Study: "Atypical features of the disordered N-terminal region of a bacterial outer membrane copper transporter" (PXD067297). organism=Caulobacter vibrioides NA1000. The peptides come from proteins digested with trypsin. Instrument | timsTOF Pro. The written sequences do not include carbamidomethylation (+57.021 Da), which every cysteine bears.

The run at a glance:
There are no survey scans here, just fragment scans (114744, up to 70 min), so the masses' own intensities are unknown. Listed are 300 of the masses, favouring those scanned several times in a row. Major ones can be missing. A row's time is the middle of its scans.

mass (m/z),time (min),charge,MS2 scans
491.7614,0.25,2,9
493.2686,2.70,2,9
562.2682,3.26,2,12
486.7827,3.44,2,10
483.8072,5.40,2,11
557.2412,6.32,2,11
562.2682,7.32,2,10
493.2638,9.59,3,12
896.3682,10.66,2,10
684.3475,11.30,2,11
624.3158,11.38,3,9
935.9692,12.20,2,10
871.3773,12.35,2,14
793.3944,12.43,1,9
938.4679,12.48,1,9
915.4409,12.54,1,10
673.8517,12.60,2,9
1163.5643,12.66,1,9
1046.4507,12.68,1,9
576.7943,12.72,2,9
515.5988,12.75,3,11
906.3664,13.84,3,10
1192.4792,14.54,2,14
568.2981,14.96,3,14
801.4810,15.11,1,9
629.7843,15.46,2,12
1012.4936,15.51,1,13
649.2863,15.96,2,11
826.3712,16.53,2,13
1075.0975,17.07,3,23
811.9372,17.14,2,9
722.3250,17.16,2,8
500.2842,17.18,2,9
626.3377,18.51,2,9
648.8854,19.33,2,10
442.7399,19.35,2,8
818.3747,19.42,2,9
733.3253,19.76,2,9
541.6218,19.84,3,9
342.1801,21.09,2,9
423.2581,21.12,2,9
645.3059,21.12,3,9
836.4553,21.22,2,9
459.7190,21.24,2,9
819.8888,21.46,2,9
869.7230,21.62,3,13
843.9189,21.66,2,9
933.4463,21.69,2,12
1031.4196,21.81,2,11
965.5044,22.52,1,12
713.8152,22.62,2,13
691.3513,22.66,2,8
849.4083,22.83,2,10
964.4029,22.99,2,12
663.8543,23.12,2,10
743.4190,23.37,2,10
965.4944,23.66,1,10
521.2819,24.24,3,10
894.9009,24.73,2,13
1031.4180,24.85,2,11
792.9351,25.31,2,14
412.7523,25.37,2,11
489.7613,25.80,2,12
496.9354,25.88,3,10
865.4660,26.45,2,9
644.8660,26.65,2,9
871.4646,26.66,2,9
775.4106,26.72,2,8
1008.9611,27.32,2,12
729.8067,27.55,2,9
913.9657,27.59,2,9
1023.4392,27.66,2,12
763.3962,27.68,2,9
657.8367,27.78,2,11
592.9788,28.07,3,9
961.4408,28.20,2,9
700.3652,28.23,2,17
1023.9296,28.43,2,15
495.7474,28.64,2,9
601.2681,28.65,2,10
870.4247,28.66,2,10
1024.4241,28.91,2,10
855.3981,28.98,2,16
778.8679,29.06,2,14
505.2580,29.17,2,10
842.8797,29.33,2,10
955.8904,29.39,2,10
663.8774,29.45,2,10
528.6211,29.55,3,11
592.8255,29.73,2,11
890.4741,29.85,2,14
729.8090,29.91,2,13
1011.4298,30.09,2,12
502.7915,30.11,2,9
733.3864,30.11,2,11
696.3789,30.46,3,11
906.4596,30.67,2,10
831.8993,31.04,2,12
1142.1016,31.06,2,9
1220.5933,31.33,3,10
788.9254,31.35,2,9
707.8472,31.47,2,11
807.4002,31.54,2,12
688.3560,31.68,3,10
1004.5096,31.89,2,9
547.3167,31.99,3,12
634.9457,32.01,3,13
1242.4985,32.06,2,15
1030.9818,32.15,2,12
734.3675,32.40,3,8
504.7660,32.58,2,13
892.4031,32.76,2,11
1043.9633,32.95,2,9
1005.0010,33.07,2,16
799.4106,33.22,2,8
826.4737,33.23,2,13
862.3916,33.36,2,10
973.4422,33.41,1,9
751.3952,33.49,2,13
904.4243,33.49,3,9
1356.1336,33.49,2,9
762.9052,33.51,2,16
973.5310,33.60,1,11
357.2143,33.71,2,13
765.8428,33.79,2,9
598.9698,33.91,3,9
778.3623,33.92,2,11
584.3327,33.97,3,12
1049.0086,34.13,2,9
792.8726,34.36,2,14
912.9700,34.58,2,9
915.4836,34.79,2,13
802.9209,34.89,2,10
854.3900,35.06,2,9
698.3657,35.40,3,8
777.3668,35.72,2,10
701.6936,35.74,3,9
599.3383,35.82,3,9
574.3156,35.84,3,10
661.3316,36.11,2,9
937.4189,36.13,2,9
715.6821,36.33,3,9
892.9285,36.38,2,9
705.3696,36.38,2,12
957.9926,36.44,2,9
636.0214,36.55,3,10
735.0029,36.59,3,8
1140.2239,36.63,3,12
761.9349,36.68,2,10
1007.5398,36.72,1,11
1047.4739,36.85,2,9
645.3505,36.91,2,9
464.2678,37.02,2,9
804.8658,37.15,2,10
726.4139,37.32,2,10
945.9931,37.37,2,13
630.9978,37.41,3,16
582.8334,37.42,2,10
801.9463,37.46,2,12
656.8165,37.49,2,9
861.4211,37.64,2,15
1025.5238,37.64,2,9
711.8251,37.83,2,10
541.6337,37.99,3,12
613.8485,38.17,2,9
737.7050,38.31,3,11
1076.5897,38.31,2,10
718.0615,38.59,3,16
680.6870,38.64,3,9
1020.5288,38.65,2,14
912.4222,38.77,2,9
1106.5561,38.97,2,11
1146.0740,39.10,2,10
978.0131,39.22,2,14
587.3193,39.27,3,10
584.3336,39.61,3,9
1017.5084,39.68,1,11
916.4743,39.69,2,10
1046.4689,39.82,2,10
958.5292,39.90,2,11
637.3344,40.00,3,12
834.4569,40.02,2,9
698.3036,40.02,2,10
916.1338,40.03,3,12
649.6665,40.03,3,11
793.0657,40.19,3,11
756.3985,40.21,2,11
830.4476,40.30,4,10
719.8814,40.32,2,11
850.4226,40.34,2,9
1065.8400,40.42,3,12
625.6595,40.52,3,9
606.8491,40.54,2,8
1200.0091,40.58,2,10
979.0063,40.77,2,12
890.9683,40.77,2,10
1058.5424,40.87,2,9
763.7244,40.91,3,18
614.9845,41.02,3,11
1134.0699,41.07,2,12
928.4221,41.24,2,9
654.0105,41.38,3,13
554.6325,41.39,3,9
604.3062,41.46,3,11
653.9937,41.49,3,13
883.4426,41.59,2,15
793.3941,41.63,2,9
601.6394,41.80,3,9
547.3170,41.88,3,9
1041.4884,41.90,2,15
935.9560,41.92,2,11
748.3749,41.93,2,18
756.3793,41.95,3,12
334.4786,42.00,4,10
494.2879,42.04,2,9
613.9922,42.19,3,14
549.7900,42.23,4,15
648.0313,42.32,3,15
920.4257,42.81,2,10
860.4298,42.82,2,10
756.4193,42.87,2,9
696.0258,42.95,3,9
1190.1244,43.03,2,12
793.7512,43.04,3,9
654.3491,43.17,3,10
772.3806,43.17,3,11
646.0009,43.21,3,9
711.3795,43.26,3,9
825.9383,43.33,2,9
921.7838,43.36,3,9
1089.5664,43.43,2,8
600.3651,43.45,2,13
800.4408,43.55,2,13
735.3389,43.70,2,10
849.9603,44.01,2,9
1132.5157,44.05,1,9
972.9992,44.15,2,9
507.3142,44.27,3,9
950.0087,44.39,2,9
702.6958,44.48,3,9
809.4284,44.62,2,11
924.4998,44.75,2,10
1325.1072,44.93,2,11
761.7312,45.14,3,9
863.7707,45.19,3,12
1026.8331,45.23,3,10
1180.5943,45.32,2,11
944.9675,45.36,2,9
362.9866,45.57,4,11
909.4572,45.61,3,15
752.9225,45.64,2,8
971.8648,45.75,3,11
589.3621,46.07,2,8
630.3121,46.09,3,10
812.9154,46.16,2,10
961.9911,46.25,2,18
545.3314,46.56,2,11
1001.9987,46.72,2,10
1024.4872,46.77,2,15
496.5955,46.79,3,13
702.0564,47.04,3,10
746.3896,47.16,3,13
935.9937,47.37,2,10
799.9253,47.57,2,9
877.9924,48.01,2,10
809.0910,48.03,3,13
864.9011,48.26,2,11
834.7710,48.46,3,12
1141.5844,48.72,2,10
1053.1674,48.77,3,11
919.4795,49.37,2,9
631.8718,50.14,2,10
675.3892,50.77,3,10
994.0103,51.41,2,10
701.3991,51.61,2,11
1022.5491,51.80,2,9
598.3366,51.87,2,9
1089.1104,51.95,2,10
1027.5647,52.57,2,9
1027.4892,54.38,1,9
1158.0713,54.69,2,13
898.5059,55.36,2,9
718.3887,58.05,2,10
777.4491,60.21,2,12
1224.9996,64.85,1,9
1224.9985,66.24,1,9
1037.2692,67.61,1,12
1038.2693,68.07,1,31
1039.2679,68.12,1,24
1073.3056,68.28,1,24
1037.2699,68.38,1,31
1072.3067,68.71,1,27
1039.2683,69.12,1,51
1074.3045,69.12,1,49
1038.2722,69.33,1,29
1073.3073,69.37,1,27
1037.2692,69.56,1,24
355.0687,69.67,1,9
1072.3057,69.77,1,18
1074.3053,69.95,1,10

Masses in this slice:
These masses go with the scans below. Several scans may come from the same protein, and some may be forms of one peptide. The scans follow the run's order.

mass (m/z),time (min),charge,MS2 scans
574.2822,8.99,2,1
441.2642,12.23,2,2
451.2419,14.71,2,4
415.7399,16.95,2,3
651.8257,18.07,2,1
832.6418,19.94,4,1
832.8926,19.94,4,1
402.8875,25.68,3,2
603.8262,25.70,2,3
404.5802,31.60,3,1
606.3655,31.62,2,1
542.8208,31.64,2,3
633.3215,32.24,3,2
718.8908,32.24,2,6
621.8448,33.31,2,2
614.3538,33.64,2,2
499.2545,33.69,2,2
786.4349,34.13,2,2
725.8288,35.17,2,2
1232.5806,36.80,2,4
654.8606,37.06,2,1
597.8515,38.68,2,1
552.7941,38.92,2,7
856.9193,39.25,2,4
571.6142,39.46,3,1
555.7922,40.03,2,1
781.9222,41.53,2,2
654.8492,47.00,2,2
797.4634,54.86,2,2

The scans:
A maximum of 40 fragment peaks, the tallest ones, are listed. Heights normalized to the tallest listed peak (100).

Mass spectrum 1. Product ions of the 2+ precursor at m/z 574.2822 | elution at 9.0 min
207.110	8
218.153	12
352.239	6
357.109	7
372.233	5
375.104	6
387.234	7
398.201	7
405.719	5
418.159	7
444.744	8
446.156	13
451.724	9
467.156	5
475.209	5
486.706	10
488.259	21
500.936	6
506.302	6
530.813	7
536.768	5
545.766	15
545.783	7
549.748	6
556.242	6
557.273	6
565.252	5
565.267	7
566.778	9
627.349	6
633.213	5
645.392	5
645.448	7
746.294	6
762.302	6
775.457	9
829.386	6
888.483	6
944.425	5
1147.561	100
Interpreted peaks:
mz,ion
218.153,y2 +AK
645.392,y6
387.234,y8 2+ +AG
888.483,y9 +D
444.744,y9 2+
488.259,y10 2+ +S
545.766,y11 2+ +D
446.156,b5
536.768,y11-H2O 2+
357.109,b4-H2O
418.159,a5
565.267,prec-H2O 2+
1147.561,prec
Putative IDs:
1) GDSDAGEKGLAK (very strong, 99%)
From: DegP/HtrA-family serine protease (CCNA_02846, A0A0H3CA51)

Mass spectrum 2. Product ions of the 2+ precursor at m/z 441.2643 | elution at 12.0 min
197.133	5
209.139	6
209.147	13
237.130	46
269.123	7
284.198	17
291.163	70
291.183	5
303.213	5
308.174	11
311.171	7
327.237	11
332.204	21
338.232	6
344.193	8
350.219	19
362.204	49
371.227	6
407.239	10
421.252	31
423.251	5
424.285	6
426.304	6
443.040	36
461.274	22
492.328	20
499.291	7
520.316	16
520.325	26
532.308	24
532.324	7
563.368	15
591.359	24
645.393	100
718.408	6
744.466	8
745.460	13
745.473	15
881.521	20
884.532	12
Interpreted peaks:
mz,ion
291.163,y3 +SGK
362.204,y4 +A
461.274,y5 +V
532.308,y6 +A
645.393,y7 +I
744.466,y8 +V
237.130,b2 +HV
350.219,b3 +I
421.252,b4 +A
520.325,b5 +V
591.359,b6 +A
344.193,y4-H2O
332.204,b3-H2O
209.139,a2
492.328,a5
563.368,a6
881.521,prec
284.198,internal VIA
Putative IDs:
1) HVIAVASGK (very strong, 99%)
From: Iron-sulfur cluster carrier protein (CCNA_02180, A0A0H3CBE0)

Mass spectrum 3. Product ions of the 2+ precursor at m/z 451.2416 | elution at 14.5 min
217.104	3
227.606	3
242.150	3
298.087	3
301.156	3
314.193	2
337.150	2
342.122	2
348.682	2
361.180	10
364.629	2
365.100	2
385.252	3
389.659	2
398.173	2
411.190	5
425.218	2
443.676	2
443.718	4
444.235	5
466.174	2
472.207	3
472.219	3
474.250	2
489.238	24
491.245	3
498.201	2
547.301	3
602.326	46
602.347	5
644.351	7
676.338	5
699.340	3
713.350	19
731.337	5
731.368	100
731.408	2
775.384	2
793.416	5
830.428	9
Interpreted peaks:
mz,ion
361.180,y3 +GER
489.238,y4 +Q
602.326,y5 +L
731.368,y6 +E
830.428,y7 +V
472.219,y4-NH3
713.350,y6-H2O
242.150,internal LQ
Putative IDs:
1) AVELQGER (very strong, 99%)
From: TIGR02444 family protein (CCNA_03398, A0A0H3CC77)

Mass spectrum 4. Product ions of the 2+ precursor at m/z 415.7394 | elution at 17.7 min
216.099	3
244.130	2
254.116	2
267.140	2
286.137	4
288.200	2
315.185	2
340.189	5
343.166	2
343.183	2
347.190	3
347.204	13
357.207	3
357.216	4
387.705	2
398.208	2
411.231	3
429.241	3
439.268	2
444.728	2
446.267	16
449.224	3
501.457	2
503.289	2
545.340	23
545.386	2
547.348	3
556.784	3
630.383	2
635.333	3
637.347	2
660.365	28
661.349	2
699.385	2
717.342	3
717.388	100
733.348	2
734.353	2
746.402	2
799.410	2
Interpreted peaks:
mz,ion
347.204,y3 +TAR
446.267,y4 +V
545.340,y5 +V
660.365,y6 +D
717.388,y7 +G
286.137,b3 +IGD
429.241,y4-NH3
699.385,y7-H2O
Putative IDs:
1) IGDVVTAR (very strong, 99%)
From: 3-hydroxybutyryl-CoA dehydratase (CCNA_03613, A0A0H3CC15)

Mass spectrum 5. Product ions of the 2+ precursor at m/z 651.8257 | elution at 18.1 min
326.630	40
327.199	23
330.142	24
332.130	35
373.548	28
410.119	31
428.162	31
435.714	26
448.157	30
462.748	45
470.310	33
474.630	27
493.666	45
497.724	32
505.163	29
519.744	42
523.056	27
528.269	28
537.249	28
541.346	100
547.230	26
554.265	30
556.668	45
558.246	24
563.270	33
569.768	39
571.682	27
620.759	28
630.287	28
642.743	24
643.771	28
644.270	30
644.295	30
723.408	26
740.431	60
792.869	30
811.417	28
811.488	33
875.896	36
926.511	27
Interpreted peaks:
mz,ion
470.310,y4
541.346,y5 +A
740.431,y7 +AQ
811.488,y8 +A
926.511,y9 +D
723.408,y7-NH3
Putative IDs:
1) M[Oxidation]GTADAAQAPVVR (strong, 90%)
From: DegP/HtrA-family serine protease (CCNA_02846, A0A0H3CA51)

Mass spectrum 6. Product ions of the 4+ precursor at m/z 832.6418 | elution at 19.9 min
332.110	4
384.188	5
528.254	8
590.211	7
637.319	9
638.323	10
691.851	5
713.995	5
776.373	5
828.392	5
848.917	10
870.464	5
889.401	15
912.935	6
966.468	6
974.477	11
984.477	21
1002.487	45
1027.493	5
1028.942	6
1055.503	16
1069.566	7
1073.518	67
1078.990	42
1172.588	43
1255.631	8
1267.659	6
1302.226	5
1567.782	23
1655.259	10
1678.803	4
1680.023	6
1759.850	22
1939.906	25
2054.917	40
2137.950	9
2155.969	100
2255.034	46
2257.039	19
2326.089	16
Interpreted peaks:
mz,ion
870.464,y8
1267.659,y13
691.851,y14 2+ +D
1567.782,y16 +GQ
912.935,y18 2+ +EQ
1939.906,y19 +D
2054.917,y20 +D
2155.969,y21 +T
2255.034,y22 +V
2326.089,y23 +A
889.401,b9
1002.487,b10 +L
1073.518,b11 +A
1172.588,b12 +V
637.319,b13 2+ +T
1678.803,y17-NH3
2137.950,y21-H2O
984.477,b10-H2O
1055.503,b11-H2O
528.254,b11-H2O 2+
1255.631,b13-H2O
828.392,prec-NH3 4+
332.110,internal TDD
384.188,internal PASQ
Putative IDs:
1) SGTRPSESSLAVTDDEQGQDGAAPTPDKPASQK (strong, 90%)
From: DegP/HtrA-family serine protease (CCNA_02846, A0A0H3CA51)

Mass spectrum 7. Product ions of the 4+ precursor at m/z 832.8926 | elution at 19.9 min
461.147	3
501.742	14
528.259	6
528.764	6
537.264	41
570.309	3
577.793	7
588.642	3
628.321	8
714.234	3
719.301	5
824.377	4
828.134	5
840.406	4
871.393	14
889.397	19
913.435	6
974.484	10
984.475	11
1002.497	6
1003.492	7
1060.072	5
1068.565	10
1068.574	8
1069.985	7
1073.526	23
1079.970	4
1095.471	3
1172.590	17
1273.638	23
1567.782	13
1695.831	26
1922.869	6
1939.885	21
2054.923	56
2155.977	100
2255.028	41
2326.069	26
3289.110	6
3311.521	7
Interpreted peaks:
mz,ion
1068.565,y10
570.309,y11 2+ +A
1567.782,y16
913.435,y18 2+ +EQ[Deamidated]
889.397,b9
1002.497,b10 +L
501.742,b10 2+
1073.526,b11 +A
537.264,b11 2+
1172.590,b12 +V
1273.638,b13 +T
1095.471,b22 2+
840.406,y17-NH3 2+
1922.869,y19-H2O
1069.985,y21-H2O 2+
871.393,b9-H2O
984.475,b10-H2O
528.259,b11-H2O 2+
577.793,b12-H2O 2+
628.321,b13-H2O 2+
974.484,a10
528.764,b11-H2O 2+ isotope
1003.492,b10 isotope
Putative IDs:
1) SGTRPSESSLAVTDDEQ[Deamidated]GQDGAAPTPDKPASQK (weak, 40%)
2) SGTRPSESSLAVTDDEQGQDGAAPTPDKPASQK via the M+1 peak (very weak, 25%)
3) SGTRPSESSLAVTDDEQGQ[Deamidated]DGAAPTPDKPASQK (very weak, 15%)
From: DegP/HtrA-family serine protease (CCNA_02846, A0A0H3CA51)

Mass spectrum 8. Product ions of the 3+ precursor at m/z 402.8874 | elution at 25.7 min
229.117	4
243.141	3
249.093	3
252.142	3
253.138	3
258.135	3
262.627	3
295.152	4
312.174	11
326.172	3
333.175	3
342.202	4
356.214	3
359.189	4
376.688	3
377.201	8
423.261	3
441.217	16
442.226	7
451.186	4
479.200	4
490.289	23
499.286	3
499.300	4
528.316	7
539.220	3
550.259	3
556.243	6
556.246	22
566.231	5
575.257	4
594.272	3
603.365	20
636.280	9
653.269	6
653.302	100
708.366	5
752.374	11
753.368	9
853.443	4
Interpreted peaks:
mz,ion
312.174,y2 +HR
441.217,y3 +E
556.246,y4 +D
653.302,y5 +P
752.374,y6 +V
376.688,y6 2+
356.214,b3 +ILE
295.152,y2-NH3
539.220,y4-NH3
636.280,y5-NH3
229.117,internal EV
342.202,internal LEV
Putative IDs:
1) ILEVVPDEHR (very strong, 99%)
From: Uncharacterized protein (CCNA_02395, A0A0H3C9P1)

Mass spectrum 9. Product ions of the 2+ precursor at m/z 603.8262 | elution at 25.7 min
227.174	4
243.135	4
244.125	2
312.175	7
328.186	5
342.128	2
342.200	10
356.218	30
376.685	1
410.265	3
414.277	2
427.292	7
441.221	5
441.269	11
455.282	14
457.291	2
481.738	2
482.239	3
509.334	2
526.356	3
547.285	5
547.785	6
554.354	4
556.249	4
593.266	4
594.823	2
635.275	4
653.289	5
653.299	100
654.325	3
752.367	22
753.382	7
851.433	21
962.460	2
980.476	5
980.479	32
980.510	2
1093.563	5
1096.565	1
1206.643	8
The same neutral mass as scan 8, at another charge and at about the same time. Shared peaks include scan 8's b3, y2, y3, y4, y5, y6 and y6 2+.
Interpreted peaks:
mz,ion
312.175,y2 +HR
441.221,y3 +E
556.249,y4 +D
653.299,y5 +P
752.367,y6 +V
376.685,y6 2+
851.433,y7 +V
980.479,y8 +E
1093.563,y9 +L
547.285,y9 2+
227.174,b2 +IL
356.218,b3 +E
455.282,b4 +V
554.354,b5 +V
962.460,y8-H2O
481.738,y8-H2O 2+
427.292,a4
526.356,a5
594.823,prec-H2O 2+
1206.643,prec
243.135,internal LE
328.186,internal EVV
342.128,internal PDE
342.200,internal LEV
441.269,internal LEVV
547.785,y9 2+ isotope
Putative IDs:
1) ILEVVPDEHR (very strong, 99%)
From: Uncharacterized protein (CCNA_02395, A0A0H3C9P1)

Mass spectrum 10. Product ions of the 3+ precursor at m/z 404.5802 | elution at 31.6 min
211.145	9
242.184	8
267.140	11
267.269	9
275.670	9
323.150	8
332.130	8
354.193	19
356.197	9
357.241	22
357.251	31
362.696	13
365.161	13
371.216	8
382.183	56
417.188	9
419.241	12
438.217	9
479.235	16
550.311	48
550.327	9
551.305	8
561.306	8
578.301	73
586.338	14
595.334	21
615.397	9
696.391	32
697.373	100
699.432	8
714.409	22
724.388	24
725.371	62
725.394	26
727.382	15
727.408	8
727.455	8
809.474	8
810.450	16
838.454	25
Interpreted peaks:
mz,ion
357.251,y3 +PLK
595.334,b5
242.184,y2-H2O
699.432,y6-NH3
382.183,b3-NH3
479.235,b4-NH3
578.301,b5-NH3
724.388,b6-H2O
725.371,b6-NH3
362.696,b6-H2O 2+
838.454,b7-NH3
419.241,b7-H2O 2+
371.216,a3
211.145,internal IP
Putative IDs:
1) QNRPVFIPLK (weak, 60%)
From: DegP/HtrA-family serine protease (CCNA_02846, A0A0H3CA51), if the peptide is right

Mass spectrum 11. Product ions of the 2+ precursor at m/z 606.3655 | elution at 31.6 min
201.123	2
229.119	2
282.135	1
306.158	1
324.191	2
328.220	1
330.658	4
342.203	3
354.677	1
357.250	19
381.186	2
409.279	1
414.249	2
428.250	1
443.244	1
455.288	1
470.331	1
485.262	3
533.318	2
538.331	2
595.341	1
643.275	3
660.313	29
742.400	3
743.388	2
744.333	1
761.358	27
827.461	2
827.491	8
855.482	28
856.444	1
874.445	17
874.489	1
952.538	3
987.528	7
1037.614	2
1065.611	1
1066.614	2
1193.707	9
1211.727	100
Interpreted peaks:
mz,ion
357.250,y3 +PLK
470.331,y4 +I
595.341,b5
742.400,b6 +F
855.482,b7 +I
428.250,b7 2+
952.538,b8 +P
1065.611,b9 +L
533.318,b9 2+
827.491,a7
1211.727,prec
Putative IDs:
1) QNRPVFIPLK (very strong, 99%)
From: DegP/HtrA-family serine protease (CCNA_02846, A0A0H3CA51)

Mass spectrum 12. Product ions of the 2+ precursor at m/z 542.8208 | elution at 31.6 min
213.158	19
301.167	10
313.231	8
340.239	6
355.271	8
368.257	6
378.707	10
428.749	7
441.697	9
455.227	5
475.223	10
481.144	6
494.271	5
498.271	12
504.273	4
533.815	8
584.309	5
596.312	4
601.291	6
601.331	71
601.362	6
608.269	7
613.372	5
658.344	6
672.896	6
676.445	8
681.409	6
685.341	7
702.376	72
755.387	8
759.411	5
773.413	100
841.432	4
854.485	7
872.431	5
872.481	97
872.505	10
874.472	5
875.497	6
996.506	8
Interpreted peaks:
mz,ion
504.273,y4
601.331,y5 +P
301.167,y5 2+
702.376,y6 +T
773.413,y7 +A
872.481,y8 +V
213.158,b2 +VL
584.309,y5-NH3
685.341,y6-NH3
676.445,b7-H2O
533.815,prec-H2O 2+
Putative IDs:
1) VLVATPLSER (very strong, 99%)
From: Cyanophycinase (CCNA_00613, A0A0H3C454)

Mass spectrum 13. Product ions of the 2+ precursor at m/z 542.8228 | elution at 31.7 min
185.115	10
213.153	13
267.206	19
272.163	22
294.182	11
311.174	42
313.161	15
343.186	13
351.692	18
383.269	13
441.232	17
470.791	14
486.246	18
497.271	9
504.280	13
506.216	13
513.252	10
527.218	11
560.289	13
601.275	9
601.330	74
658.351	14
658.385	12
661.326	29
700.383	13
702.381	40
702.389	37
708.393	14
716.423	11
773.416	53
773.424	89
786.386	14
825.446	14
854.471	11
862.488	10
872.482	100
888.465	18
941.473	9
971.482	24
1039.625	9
Same precursor as scan 12 and at about the same time. Shared peaks include that scan's y4, y5, y6, y7 and y8.
Interpreted peaks:
mz,ion
504.280,y4
601.330,y5 +P
702.381,y6 +T
351.692,y6 2+
773.416,y7 +A
872.482,y8 +V
383.269,b4
854.471,y8-H2O
272.163,internal VAT
Putative IDs:
1) VLVATPLSER (very strong, 99%)
From: Cyanophycinase (CCNA_00613, A0A0H3C454)

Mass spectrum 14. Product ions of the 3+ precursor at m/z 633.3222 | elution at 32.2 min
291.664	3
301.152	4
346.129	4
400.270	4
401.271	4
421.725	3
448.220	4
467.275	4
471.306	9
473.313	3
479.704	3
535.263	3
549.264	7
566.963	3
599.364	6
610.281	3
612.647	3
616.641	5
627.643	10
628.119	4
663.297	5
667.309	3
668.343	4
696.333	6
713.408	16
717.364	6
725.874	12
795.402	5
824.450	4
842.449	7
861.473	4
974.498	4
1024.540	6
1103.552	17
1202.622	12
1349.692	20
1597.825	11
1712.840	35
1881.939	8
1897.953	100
Interpreted peaks:
mz,ion
400.270,y3 +KPR
471.306,y4 +A
599.364,y5 +Q
713.408,y6 +N
842.449,y7 +E
421.725,y7 2+
1103.552,y9 +NF
1202.622,y10 +V
1349.692,y11 +F
725.874,y12 2+ +T
1597.825,y13 +F
1712.840,y14 +D
301.152,b3 +GKD
448.220,b4 +F
549.264,b5 +T
696.333,b6 +F
795.402,b7 +V
824.450,y7-H2O
717.364,y12-NH3 2+
668.343,a6
627.643,prec-NH3 3+
1897.953,prec
Putative IDs:
1) GKDFTFVNFENQAKPR (very strong, 99%)
From: DegP/HtrA-family serine protease (CCNA_02846, A0A0H3CA51)

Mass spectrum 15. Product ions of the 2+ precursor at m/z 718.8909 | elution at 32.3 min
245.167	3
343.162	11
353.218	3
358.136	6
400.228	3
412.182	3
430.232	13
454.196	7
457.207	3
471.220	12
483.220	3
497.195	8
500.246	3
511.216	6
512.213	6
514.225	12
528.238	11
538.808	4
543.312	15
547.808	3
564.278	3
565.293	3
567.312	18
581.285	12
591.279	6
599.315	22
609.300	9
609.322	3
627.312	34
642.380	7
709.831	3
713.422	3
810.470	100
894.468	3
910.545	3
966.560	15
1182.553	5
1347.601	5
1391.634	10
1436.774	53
Interpreted peaks:
mz,ion
430.232,y4
543.312,y5 +I
642.380,y6 +V
713.422,y7 +A
810.470,y8 +P
966.560,y10 +GV
547.808,y11 2+ +Q
343.162,b4
471.220,b5 +Q
528.238,b6 +G
627.312,b7 +V
894.468,b10 +PAV
538.808,y11-H2O 2+
454.196,b5-NH3
511.216,b6-NH3
609.300,b7-H2O
500.246,a6
599.315,a7
1436.774,prec
358.136,internal GGDQ
567.312,internal PAVIGE
Putative IDs:
1) LGGDQGVPAVIGEPK (very strong, 99%)
From: Iron-sulfur cluster carrier protein (CCNA_02180, A0A0H3CBE0)

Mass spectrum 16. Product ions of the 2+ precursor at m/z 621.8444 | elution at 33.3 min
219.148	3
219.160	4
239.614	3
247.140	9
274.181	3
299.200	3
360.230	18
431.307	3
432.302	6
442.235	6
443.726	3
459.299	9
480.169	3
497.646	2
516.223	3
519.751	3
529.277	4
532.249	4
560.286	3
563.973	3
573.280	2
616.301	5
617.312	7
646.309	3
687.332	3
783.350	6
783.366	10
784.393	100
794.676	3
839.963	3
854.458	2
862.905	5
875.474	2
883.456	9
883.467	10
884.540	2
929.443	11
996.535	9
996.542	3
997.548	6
Interpreted peaks:
mz,ion
616.301,y6
687.332,y7 +A
784.393,y8 +P
883.467,y9 +V
442.235,y9 2+
996.542,y10 +I
247.140,b2 +FV
360.230,b3 +I
459.299,b4 +V
219.148,a2
Putative IDs:
1) FVIVPAGSAEPR (strong, 90%)
From: Cyanophycinase (CCNA_00613, A0A0H3C454)

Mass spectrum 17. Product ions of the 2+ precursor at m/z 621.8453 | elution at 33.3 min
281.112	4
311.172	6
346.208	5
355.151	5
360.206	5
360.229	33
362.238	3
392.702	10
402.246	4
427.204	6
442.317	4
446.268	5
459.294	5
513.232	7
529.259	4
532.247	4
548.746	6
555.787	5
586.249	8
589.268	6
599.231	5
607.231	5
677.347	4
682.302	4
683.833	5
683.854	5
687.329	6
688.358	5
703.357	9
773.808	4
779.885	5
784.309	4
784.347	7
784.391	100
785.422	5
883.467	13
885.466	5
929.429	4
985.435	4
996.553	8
The same precursor as scan 16 and at about the same time. Shared peaks include scan 16's b3, b4, y7, y8, y9 and y10.
Interpreted peaks:
mz,ion
687.329,y7
784.391,y8 +P
392.702,y8 2+
883.467,y9 +V
996.553,y10 +I
360.229,b3 +FVI
459.294,b4 +V
513.232,internal PAGSAE
Putative IDs:
1) FVIVPAGSAEPR (strong, 90%)
From: Cyanophycinase (CCNA_00613, A0A0H3C454)

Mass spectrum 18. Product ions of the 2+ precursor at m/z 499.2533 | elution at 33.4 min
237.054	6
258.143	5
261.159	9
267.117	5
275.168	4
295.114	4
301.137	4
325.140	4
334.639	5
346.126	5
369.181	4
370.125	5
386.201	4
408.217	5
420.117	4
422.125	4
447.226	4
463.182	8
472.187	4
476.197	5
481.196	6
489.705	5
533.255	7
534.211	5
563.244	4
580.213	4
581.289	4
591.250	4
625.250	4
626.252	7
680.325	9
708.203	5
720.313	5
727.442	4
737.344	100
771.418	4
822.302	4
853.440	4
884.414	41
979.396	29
Interpreted peaks: no assignments
Putative IDs: no confident match

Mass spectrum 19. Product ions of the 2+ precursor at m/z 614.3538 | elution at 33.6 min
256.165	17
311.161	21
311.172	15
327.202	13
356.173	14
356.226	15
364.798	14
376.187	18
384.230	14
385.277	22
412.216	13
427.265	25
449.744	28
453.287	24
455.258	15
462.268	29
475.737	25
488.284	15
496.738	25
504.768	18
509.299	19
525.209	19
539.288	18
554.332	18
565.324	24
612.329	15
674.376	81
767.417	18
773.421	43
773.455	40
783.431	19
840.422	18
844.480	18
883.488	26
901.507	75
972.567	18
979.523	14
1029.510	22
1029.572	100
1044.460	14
Interpreted peaks:
mz,ion
674.376,y6
773.455,y7 +V
844.480,y8 +A
901.507,y9 +G
972.567,y10 +A
1029.572,y11 +G
256.165,b3 +VVG
327.202,b4 +A
384.230,b5 +G
455.258,b6 +A
554.332,b7 +V
883.488,y9-H2O
356.226,a5
427.265,a6
Putative IDs:
1) VVGAGAVTVLDAR (very strong, 99%)
From: Cyanophycinase (CCNA_00613, A0A0H3C454)

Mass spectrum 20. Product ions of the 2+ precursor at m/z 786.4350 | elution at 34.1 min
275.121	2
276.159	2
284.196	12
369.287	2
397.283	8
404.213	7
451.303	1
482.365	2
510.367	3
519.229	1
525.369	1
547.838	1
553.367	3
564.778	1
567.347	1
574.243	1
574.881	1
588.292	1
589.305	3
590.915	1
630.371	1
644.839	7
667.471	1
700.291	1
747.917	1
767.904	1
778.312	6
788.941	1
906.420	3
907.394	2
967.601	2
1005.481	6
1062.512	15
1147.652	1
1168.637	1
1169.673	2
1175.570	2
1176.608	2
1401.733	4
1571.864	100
Interpreted peaks:
mz,ion
276.159,y2 +EK
404.213,y4 +AG
778.312,y8
906.420,y9 +K
1005.481,y10 +V
1062.512,y11 +G
1175.570,y12 +I
588.292,y12 2+
644.839,y13 2+ +I
1401.733,y14 +L
284.196,b3 +GLL
397.283,b4 +I
510.367,b5 +I
1168.637,b12
369.287,a4
1571.864,prec
Putative IDs:
1) GLLIIGVKGDSDAGEK (very strong, 99%)
From: DegP/HtrA-family serine protease (CCNA_02846, A0A0H3CA51)

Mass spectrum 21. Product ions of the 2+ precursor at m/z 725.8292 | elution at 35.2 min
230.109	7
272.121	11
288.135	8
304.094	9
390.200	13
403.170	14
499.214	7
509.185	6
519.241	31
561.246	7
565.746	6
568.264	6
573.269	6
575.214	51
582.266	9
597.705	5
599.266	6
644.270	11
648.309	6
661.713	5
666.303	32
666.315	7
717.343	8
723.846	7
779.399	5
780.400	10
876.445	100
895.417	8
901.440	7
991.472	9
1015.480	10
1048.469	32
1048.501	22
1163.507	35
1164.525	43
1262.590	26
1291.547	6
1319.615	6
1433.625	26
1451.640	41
Interpreted peaks:
mz,ion
390.200,y3 +NEK
519.241,y4 +E
666.315,y5 +F
779.399,y6 +L
876.445,y7 +P
991.472,y8 +D
1048.501,y9 +G
1163.507,y10 +D
582.266,y10 2+
1262.590,y11 +V
1319.615,y12 +G
288.135,b3 +MGV
403.170,b4 +D
575.214,b6 +GD
648.309,y5-H2O
573.269,y10-H2O 2+
Putative IDs:
1) MGVDGDPLFENEK (very strong, 99%)
From: Iron-sulfur cluster carrier protein (CCNA_02180, A0A0H3CBE0)

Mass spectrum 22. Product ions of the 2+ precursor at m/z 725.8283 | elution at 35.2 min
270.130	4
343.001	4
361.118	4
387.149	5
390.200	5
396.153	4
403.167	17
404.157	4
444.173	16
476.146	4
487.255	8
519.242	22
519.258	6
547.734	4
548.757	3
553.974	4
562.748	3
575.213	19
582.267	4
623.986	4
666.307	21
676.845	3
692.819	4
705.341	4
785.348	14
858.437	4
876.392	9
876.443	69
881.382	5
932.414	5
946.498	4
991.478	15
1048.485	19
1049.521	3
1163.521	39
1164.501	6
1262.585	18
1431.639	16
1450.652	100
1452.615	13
The same precursor as scan 21 and at about the same time. Shared peaks include that scan's y4, y5, y7, y8, y9, y10, y10 2+ and y11.
Interpreted peaks:
mz,ion
390.200,y3 +NEK
519.242,y4 +E
666.307,y5 +F
876.443,y7 +PL
991.478,y8 +D
1048.485,y9 +G
1163.521,y10 +D
582.267,y10 2+
1262.585,y11 +V
403.167,b4
575.213,b6 +GD
785.348,b8 +PL
932.414,b9 +F
858.437,y7-H2O
270.130,b3-H2O
1450.652,prec
387.149,internal VDGD
487.255,internal PLFE
Putative IDs:
1) MGVDGDPLFENEK (very strong, 99%)
From: Iron-sulfur cluster carrier protein (CCNA_02180, A0A0H3CBE0)

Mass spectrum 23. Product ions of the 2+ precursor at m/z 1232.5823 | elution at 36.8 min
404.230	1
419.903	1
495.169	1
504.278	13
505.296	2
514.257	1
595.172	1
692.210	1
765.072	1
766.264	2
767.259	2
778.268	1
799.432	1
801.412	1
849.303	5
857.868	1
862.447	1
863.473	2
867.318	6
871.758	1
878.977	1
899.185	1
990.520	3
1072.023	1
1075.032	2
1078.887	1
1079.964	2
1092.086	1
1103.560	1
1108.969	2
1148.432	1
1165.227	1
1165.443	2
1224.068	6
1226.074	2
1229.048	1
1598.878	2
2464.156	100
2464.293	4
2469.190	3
Interpreted peaks:
mz,ion
504.278,y4
990.520,y9
799.432,y15 2+
766.264,b8
867.318,b9 +T
1165.443,b12 +PSN
692.210,b7-NH3
849.303,b9-H2O
1224.068,prec-NH3 2+
2464.156,prec
Putative IDs:
1) DYSNDGGGTPSNPIVQSATVTVER (strong, 90%)
From: Uncharacterized protein (CCNA_00589, A0A0H3C658)

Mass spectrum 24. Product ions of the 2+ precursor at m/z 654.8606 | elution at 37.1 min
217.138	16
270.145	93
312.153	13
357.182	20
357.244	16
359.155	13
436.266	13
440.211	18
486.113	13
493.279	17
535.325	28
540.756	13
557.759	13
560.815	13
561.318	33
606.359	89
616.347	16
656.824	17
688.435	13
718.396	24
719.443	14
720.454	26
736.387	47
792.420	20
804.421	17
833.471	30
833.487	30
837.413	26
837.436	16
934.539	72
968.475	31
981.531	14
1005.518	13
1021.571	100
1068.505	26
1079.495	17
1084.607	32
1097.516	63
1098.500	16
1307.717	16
Interpreted peaks:
mz,ion
535.325,y5
606.359,y6 +A
719.443,y7 +L
833.487,y8 +N
934.539,y9 +T
1021.571,y10 +S
560.815,y11 2+ +V
270.145,b3-H2O
357.182,b4-H2O
Putative IDs:
1) STVSTNLAVAFAK (very strong, 99%)
From: Iron-sulfur cluster carrier protein (CCNA_02180, A0A0H3CBE0)

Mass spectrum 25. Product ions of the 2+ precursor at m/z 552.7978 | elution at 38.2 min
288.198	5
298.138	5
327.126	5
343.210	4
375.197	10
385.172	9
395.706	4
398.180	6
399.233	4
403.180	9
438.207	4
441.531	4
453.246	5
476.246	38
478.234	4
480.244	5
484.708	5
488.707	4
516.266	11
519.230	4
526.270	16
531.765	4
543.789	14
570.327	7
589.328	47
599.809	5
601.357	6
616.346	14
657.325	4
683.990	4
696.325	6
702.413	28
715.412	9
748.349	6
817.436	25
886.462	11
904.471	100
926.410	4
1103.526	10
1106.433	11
Interpreted peaks:
mz,ion
375.197,y3 +AER
476.246,y4 +T
589.328,y5 +L
702.413,y6 +L
817.436,y7 +D
904.471,y8 +S
403.180,b4
516.266,b5 +L
886.462,y8-H2O
385.172,b4-H2O
543.789,prec-H2O 2+
Putative IDs:
1) SLSDLLTAER (very strong, 99%)
From: Glutamate-1-semialdehyde 2,1-aminomutase (CCNA_03241, A0A0H3CCT4)

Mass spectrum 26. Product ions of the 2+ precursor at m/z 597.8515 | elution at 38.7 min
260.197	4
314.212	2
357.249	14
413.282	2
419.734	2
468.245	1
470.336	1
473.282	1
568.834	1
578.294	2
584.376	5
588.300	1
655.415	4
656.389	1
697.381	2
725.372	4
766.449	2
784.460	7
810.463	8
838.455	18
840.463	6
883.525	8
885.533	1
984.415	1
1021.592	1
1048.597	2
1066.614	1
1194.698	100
Compared with scan 11, the neutral mass is about 17.03 Da lighter. Recurring here: scan 11's y3 and y4. Moved by the same mass, divided by the ion's charge: scan 11's b6 to 725.372, b7 to 838.455, b7 2+ to 419.734, b9 to 1048.597.
Interpreted peaks:
mz,ion
260.197,y2 +LK
357.249,y3 +P
470.336,y4 +I
725.372,b6
838.455,b7 +I
419.734,b7 2+
1048.597,b9 +PL
697.381,a6
810.463,a7
1194.698,prec
Putative IDs:
1) [Gln->pyro-Glu]-QNRPVFIPLK (very strong, 99%)
From: DegP/HtrA-family serine protease (CCNA_02846, A0A0H3CA51)

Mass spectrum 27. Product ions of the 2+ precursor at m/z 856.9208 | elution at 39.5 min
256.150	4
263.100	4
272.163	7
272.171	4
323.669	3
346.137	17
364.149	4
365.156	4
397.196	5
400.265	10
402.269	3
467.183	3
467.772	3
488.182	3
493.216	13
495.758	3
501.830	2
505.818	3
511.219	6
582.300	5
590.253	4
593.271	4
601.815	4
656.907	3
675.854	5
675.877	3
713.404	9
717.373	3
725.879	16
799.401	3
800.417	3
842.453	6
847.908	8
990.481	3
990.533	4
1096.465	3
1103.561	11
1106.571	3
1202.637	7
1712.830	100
Against scan 14, the neutral mass is about 185.12 Da lighter. Recurring here: that scan's y3, y6, y7, y9, y10 and y12 2+. Moved by the same mass: scan 14's b4 to 263.100 (b2 here), b5 to 364.149 (b3 here), b6 to 511.219 (b4 here).
Interpreted peaks:
mz,ion
272.171,y2 +PR
400.265,y3 +K
713.404,y6 +NQA
842.453,y7 +E
1103.561,y9 +NF
1202.637,y10 +V
601.815,y10 2+
725.879,y12 2+ +TF
799.401,y13 2+ +F
263.100,b2 +DF
364.149,b3 +T
511.219,b4 +F
717.373,y12-NH3 2+
346.137,b3-H2O
493.216,b4-H2O
1096.465,b9-H2O
847.908,prec-H2O 2+
1712.830,prec
Putative IDs:
1) DFTFVNFENQAKPR (very strong, 99%)
From: DegP/HtrA-family serine protease (CCNA_02846, A0A0H3CA51)

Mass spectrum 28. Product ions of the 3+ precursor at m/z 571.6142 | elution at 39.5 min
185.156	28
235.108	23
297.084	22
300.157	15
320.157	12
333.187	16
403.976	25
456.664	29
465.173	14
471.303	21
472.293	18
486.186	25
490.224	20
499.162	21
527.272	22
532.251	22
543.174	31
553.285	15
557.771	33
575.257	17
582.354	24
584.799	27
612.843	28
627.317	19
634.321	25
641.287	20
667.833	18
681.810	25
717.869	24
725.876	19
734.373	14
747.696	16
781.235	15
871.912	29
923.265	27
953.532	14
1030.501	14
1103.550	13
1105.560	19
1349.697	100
Compared with scan 14, this peptide measures about 185.12 Da lighter. The peaks in common include that scan's y4, y9, y11 and y12 2+.
Interpreted peaks:
mz,ion
471.303,y4
1103.550,y9
1349.697,y11 +FV
725.876,y12 2+ +T
235.108,a2
Putative IDs:
1) DFTFVNFENQAKPR (strong, 90%)
From: DegP/HtrA-family serine protease (CCNA_02846, A0A0H3CA51)

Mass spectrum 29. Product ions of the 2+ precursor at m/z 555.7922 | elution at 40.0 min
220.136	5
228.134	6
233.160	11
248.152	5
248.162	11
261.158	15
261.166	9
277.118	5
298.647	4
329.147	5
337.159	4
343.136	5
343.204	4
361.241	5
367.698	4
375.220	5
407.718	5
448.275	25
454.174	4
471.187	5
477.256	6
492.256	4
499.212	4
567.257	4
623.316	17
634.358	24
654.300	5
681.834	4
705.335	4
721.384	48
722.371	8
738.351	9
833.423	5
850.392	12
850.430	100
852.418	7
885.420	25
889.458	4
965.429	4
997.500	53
Interpreted peaks:
mz,ion
248.162,y2 +TK
361.241,y3 +L
448.275,y4 +S
634.358,y5 +W
721.384,y6 +S
850.430,y7 +E
997.500,y8 +F
261.158,b2 +LF
277.118,internal FE
Putative IDs:
1) LFESWSLTK (very strong, 99%)
From: Conserved transmembrane protein (CCNA_02680, A0A0H3C9N7)

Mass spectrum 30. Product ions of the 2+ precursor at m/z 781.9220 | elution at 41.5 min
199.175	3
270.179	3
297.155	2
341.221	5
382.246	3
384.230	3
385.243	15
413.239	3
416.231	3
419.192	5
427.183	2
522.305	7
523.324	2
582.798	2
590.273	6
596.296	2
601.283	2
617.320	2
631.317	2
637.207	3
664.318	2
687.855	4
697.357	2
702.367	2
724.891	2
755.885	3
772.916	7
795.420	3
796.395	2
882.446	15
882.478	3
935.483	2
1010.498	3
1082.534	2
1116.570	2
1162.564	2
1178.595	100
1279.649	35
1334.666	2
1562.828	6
Interpreted peaks:
mz,ion
522.305,y4
795.420,y6 +SW
882.446,y7 +S
1010.498,y8 +Q
1178.595,y10 +PA
1279.649,y11 +T
385.243,b4
631.317,y11-H2O 2+
687.855,y12-H2O 2+
772.916,prec-H2O 2+
1562.828,prec
297.155,internal PAQ
Putative IDs:
1) AVLTPAQSSWAYLR (strong, 90%)
From: Conserved transmembrane protein (CCNA_02680, A0A0H3C9N7)

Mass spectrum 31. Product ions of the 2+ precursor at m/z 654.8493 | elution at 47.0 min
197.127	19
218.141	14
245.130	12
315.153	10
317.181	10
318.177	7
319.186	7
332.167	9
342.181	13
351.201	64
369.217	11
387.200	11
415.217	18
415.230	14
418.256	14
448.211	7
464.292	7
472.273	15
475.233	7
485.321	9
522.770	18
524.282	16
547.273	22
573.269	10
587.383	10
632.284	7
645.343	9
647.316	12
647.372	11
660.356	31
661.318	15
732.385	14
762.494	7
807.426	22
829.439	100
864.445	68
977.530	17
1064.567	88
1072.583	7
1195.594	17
Interpreted peaks:
mz,ion
448.211,y4
547.273,y5 +V
660.356,y6 +I
807.426,y7 +F
864.445,y8 +G
977.530,y9 +I
1064.567,y10 +S
1195.594,y11 +M
245.130,b2 +LM
332.167,b3 +S
Putative IDs:
1) LMSIGFIVDEGK (very strong, 99%)
From: Iron-sulfur cluster carrier protein (CCNA_02180, A0A0H3CBE0)

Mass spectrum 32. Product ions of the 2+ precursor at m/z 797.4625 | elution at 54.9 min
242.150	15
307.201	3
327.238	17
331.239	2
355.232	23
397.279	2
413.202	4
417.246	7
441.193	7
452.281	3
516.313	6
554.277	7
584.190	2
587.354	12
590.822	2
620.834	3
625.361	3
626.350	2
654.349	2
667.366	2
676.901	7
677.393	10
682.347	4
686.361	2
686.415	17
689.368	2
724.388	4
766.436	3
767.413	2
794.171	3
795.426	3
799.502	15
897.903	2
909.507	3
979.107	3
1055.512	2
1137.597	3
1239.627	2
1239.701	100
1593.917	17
Interpreted peaks:
mz,ion
417.246,y4
516.313,y5 +V
587.354,y6 +A
686.415,y7 +V
799.502,y8 +L
1239.701,y12
676.901,y13 2+ +L
242.150,b3 +AGL
355.232,b4 +L
452.281,b5 +P
682.347,b7 +DD
795.426,b8 +I
327.238,a4
654.349,a7
1593.917,prec
397.279,internal ILVA
Putative IDs:
1) AGLLPDDILVAVNGVK (very strong, 99%)
From: DegP/HtrA-family serine protease (CCNA_02846, A0A0H3CA51)

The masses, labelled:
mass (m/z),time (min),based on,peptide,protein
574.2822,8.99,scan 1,GDSDAGEKGLAK,DegP/HtrA-family serine protease (A0A0H3CA51)
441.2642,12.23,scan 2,HVIAVASGK,Iron-sulfur cluster carrier protein (A0A0H3CBE0)
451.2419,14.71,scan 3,AVELQGER,TIGR02444 family protein (A0A0H3CC77)
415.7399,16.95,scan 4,IGDVVTAR,3-hydroxybutyryl-CoA dehydratase (A0A0H3CC15)
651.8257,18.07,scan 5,M[Oxidation]GTADAAQAPVVR,DegP/HtrA-family serine protease (A0A0H3CA51)
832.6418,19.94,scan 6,SGTRPSESSLAVTDDEQGQDGAAPTPDKPASQK,DegP/HtrA-family serine protease (A0A0H3CA51)
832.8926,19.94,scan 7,SGTRPSESSLAVTDDEQ[Deamidated]GQDGAAPTPDKPASQK (modification uncertain),DegP/HtrA-family serine protease (A0A0H3CA51)
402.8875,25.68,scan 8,ILEVVPDEHR,Uncharacterized protein (A0A0H3C9P1)
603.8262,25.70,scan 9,ILEVVPDEHR,Uncharacterized protein (A0A0H3C9P1)
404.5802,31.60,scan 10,QNRPVFIPLK (uncertain),"DegP/HtrA-family serine protease (A0A0H3CA51), if the peptide is right"
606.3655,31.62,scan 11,QNRPVFIPLK,DegP/HtrA-family serine protease (A0A0H3CA51)
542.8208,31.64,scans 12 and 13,VLVATPLSER,Cyanophycinase (A0A0H3C454)
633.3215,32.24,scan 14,GKDFTFVNFENQAKPR,DegP/HtrA-family serine protease (A0A0H3CA51)
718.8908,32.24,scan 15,LGGDQGVPAVIGEPK,Iron-sulfur cluster carrier protein (A0A0H3CBE0)
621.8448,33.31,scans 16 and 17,FVIVPAGSAEPR,Cyanophycinase (A0A0H3C454)
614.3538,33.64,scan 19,VVGAGAVTVLDAR,Cyanophycinase (A0A0H3C454)
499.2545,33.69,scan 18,unknown,-
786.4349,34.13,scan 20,GLLIIGVKGDSDAGEK,DegP/HtrA-family serine protease (A0A0H3CA51)
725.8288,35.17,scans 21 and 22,MGVDGDPLFENEK,Iron-sulfur cluster carrier protein (A0A0H3CBE0)
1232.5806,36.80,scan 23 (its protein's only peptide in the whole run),DYSNDGGGTPSNPIVQSATVTVER,Uncharacterized protein (A0A0H3C658) (rests on one peptide)
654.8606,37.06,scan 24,STVSTNLAVAFAK,Iron-sulfur cluster carrier protein (A0A0H3CBE0)
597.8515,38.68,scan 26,[Gln->pyro-Glu]-QNRPVFIPLK,DegP/HtrA-family serine protease (A0A0H3CA51)
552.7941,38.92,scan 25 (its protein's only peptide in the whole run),SLSDLLTAER,"Glutamate-1-semialdehyde 2,1-aminomutase (A0A0H3CCT4) (rests on one peptide)"
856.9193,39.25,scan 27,DFTFVNFENQAKPR,DegP/HtrA-family serine protease (A0A0H3CA51)
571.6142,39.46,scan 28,DFTFVNFENQAKPR,DegP/HtrA-family serine protease (A0A0H3CA51)
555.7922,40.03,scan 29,LFESWSLTK,Conserved transmembrane protein (A0A0H3C9N7)
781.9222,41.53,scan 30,AVLTPAQSSWAYLR,Conserved transmembrane protein (A0A0H3C9N7)
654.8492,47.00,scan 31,LMSIGFIVDEGK,Iron-sulfur cluster carrier protein (A0A0H3CBE0)
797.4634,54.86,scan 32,AGLLPDDILVAVNGVK,DegP/HtrA-family serine protease (A0A0H3CA51)

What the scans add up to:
- Scans 1, 5, 6, 7, 11, 14, 20, 26, 27, 28 and 32: 8 peptides of DegP/HtrA-family serine protease (CCNA_02846, A0A0H3CA51). These scans cover residues 30-42, 189-204, 348-363, 400-432, 459-478 and 518-527 of its 530 residues. Scan 10 may belong here too.
- Scans 2, 15, 21, 22, 24 and 31: 5 peptides of Iron-sulfur cluster carrier protein (CCNA_02180, A0A0H3CBE0). These scans cover residues 117-125, 131-143, 164-176, 187-198 and 332-346 of its 366 residues.
- Scans 12, 13, 16, 17 and 19: 3 peptides of Cyanophycinase (CCNA_00613, A0A0H3C454). These scans cover residues 99-110, 308-320 and 360-369 of its 447 residues.
- Scans 29 and 30: 2 peptides of Conserved transmembrane protein (CCNA_02680, A0A0H3C9N7). These scans cover residues 105-118 and 204-212 of its 312 residues.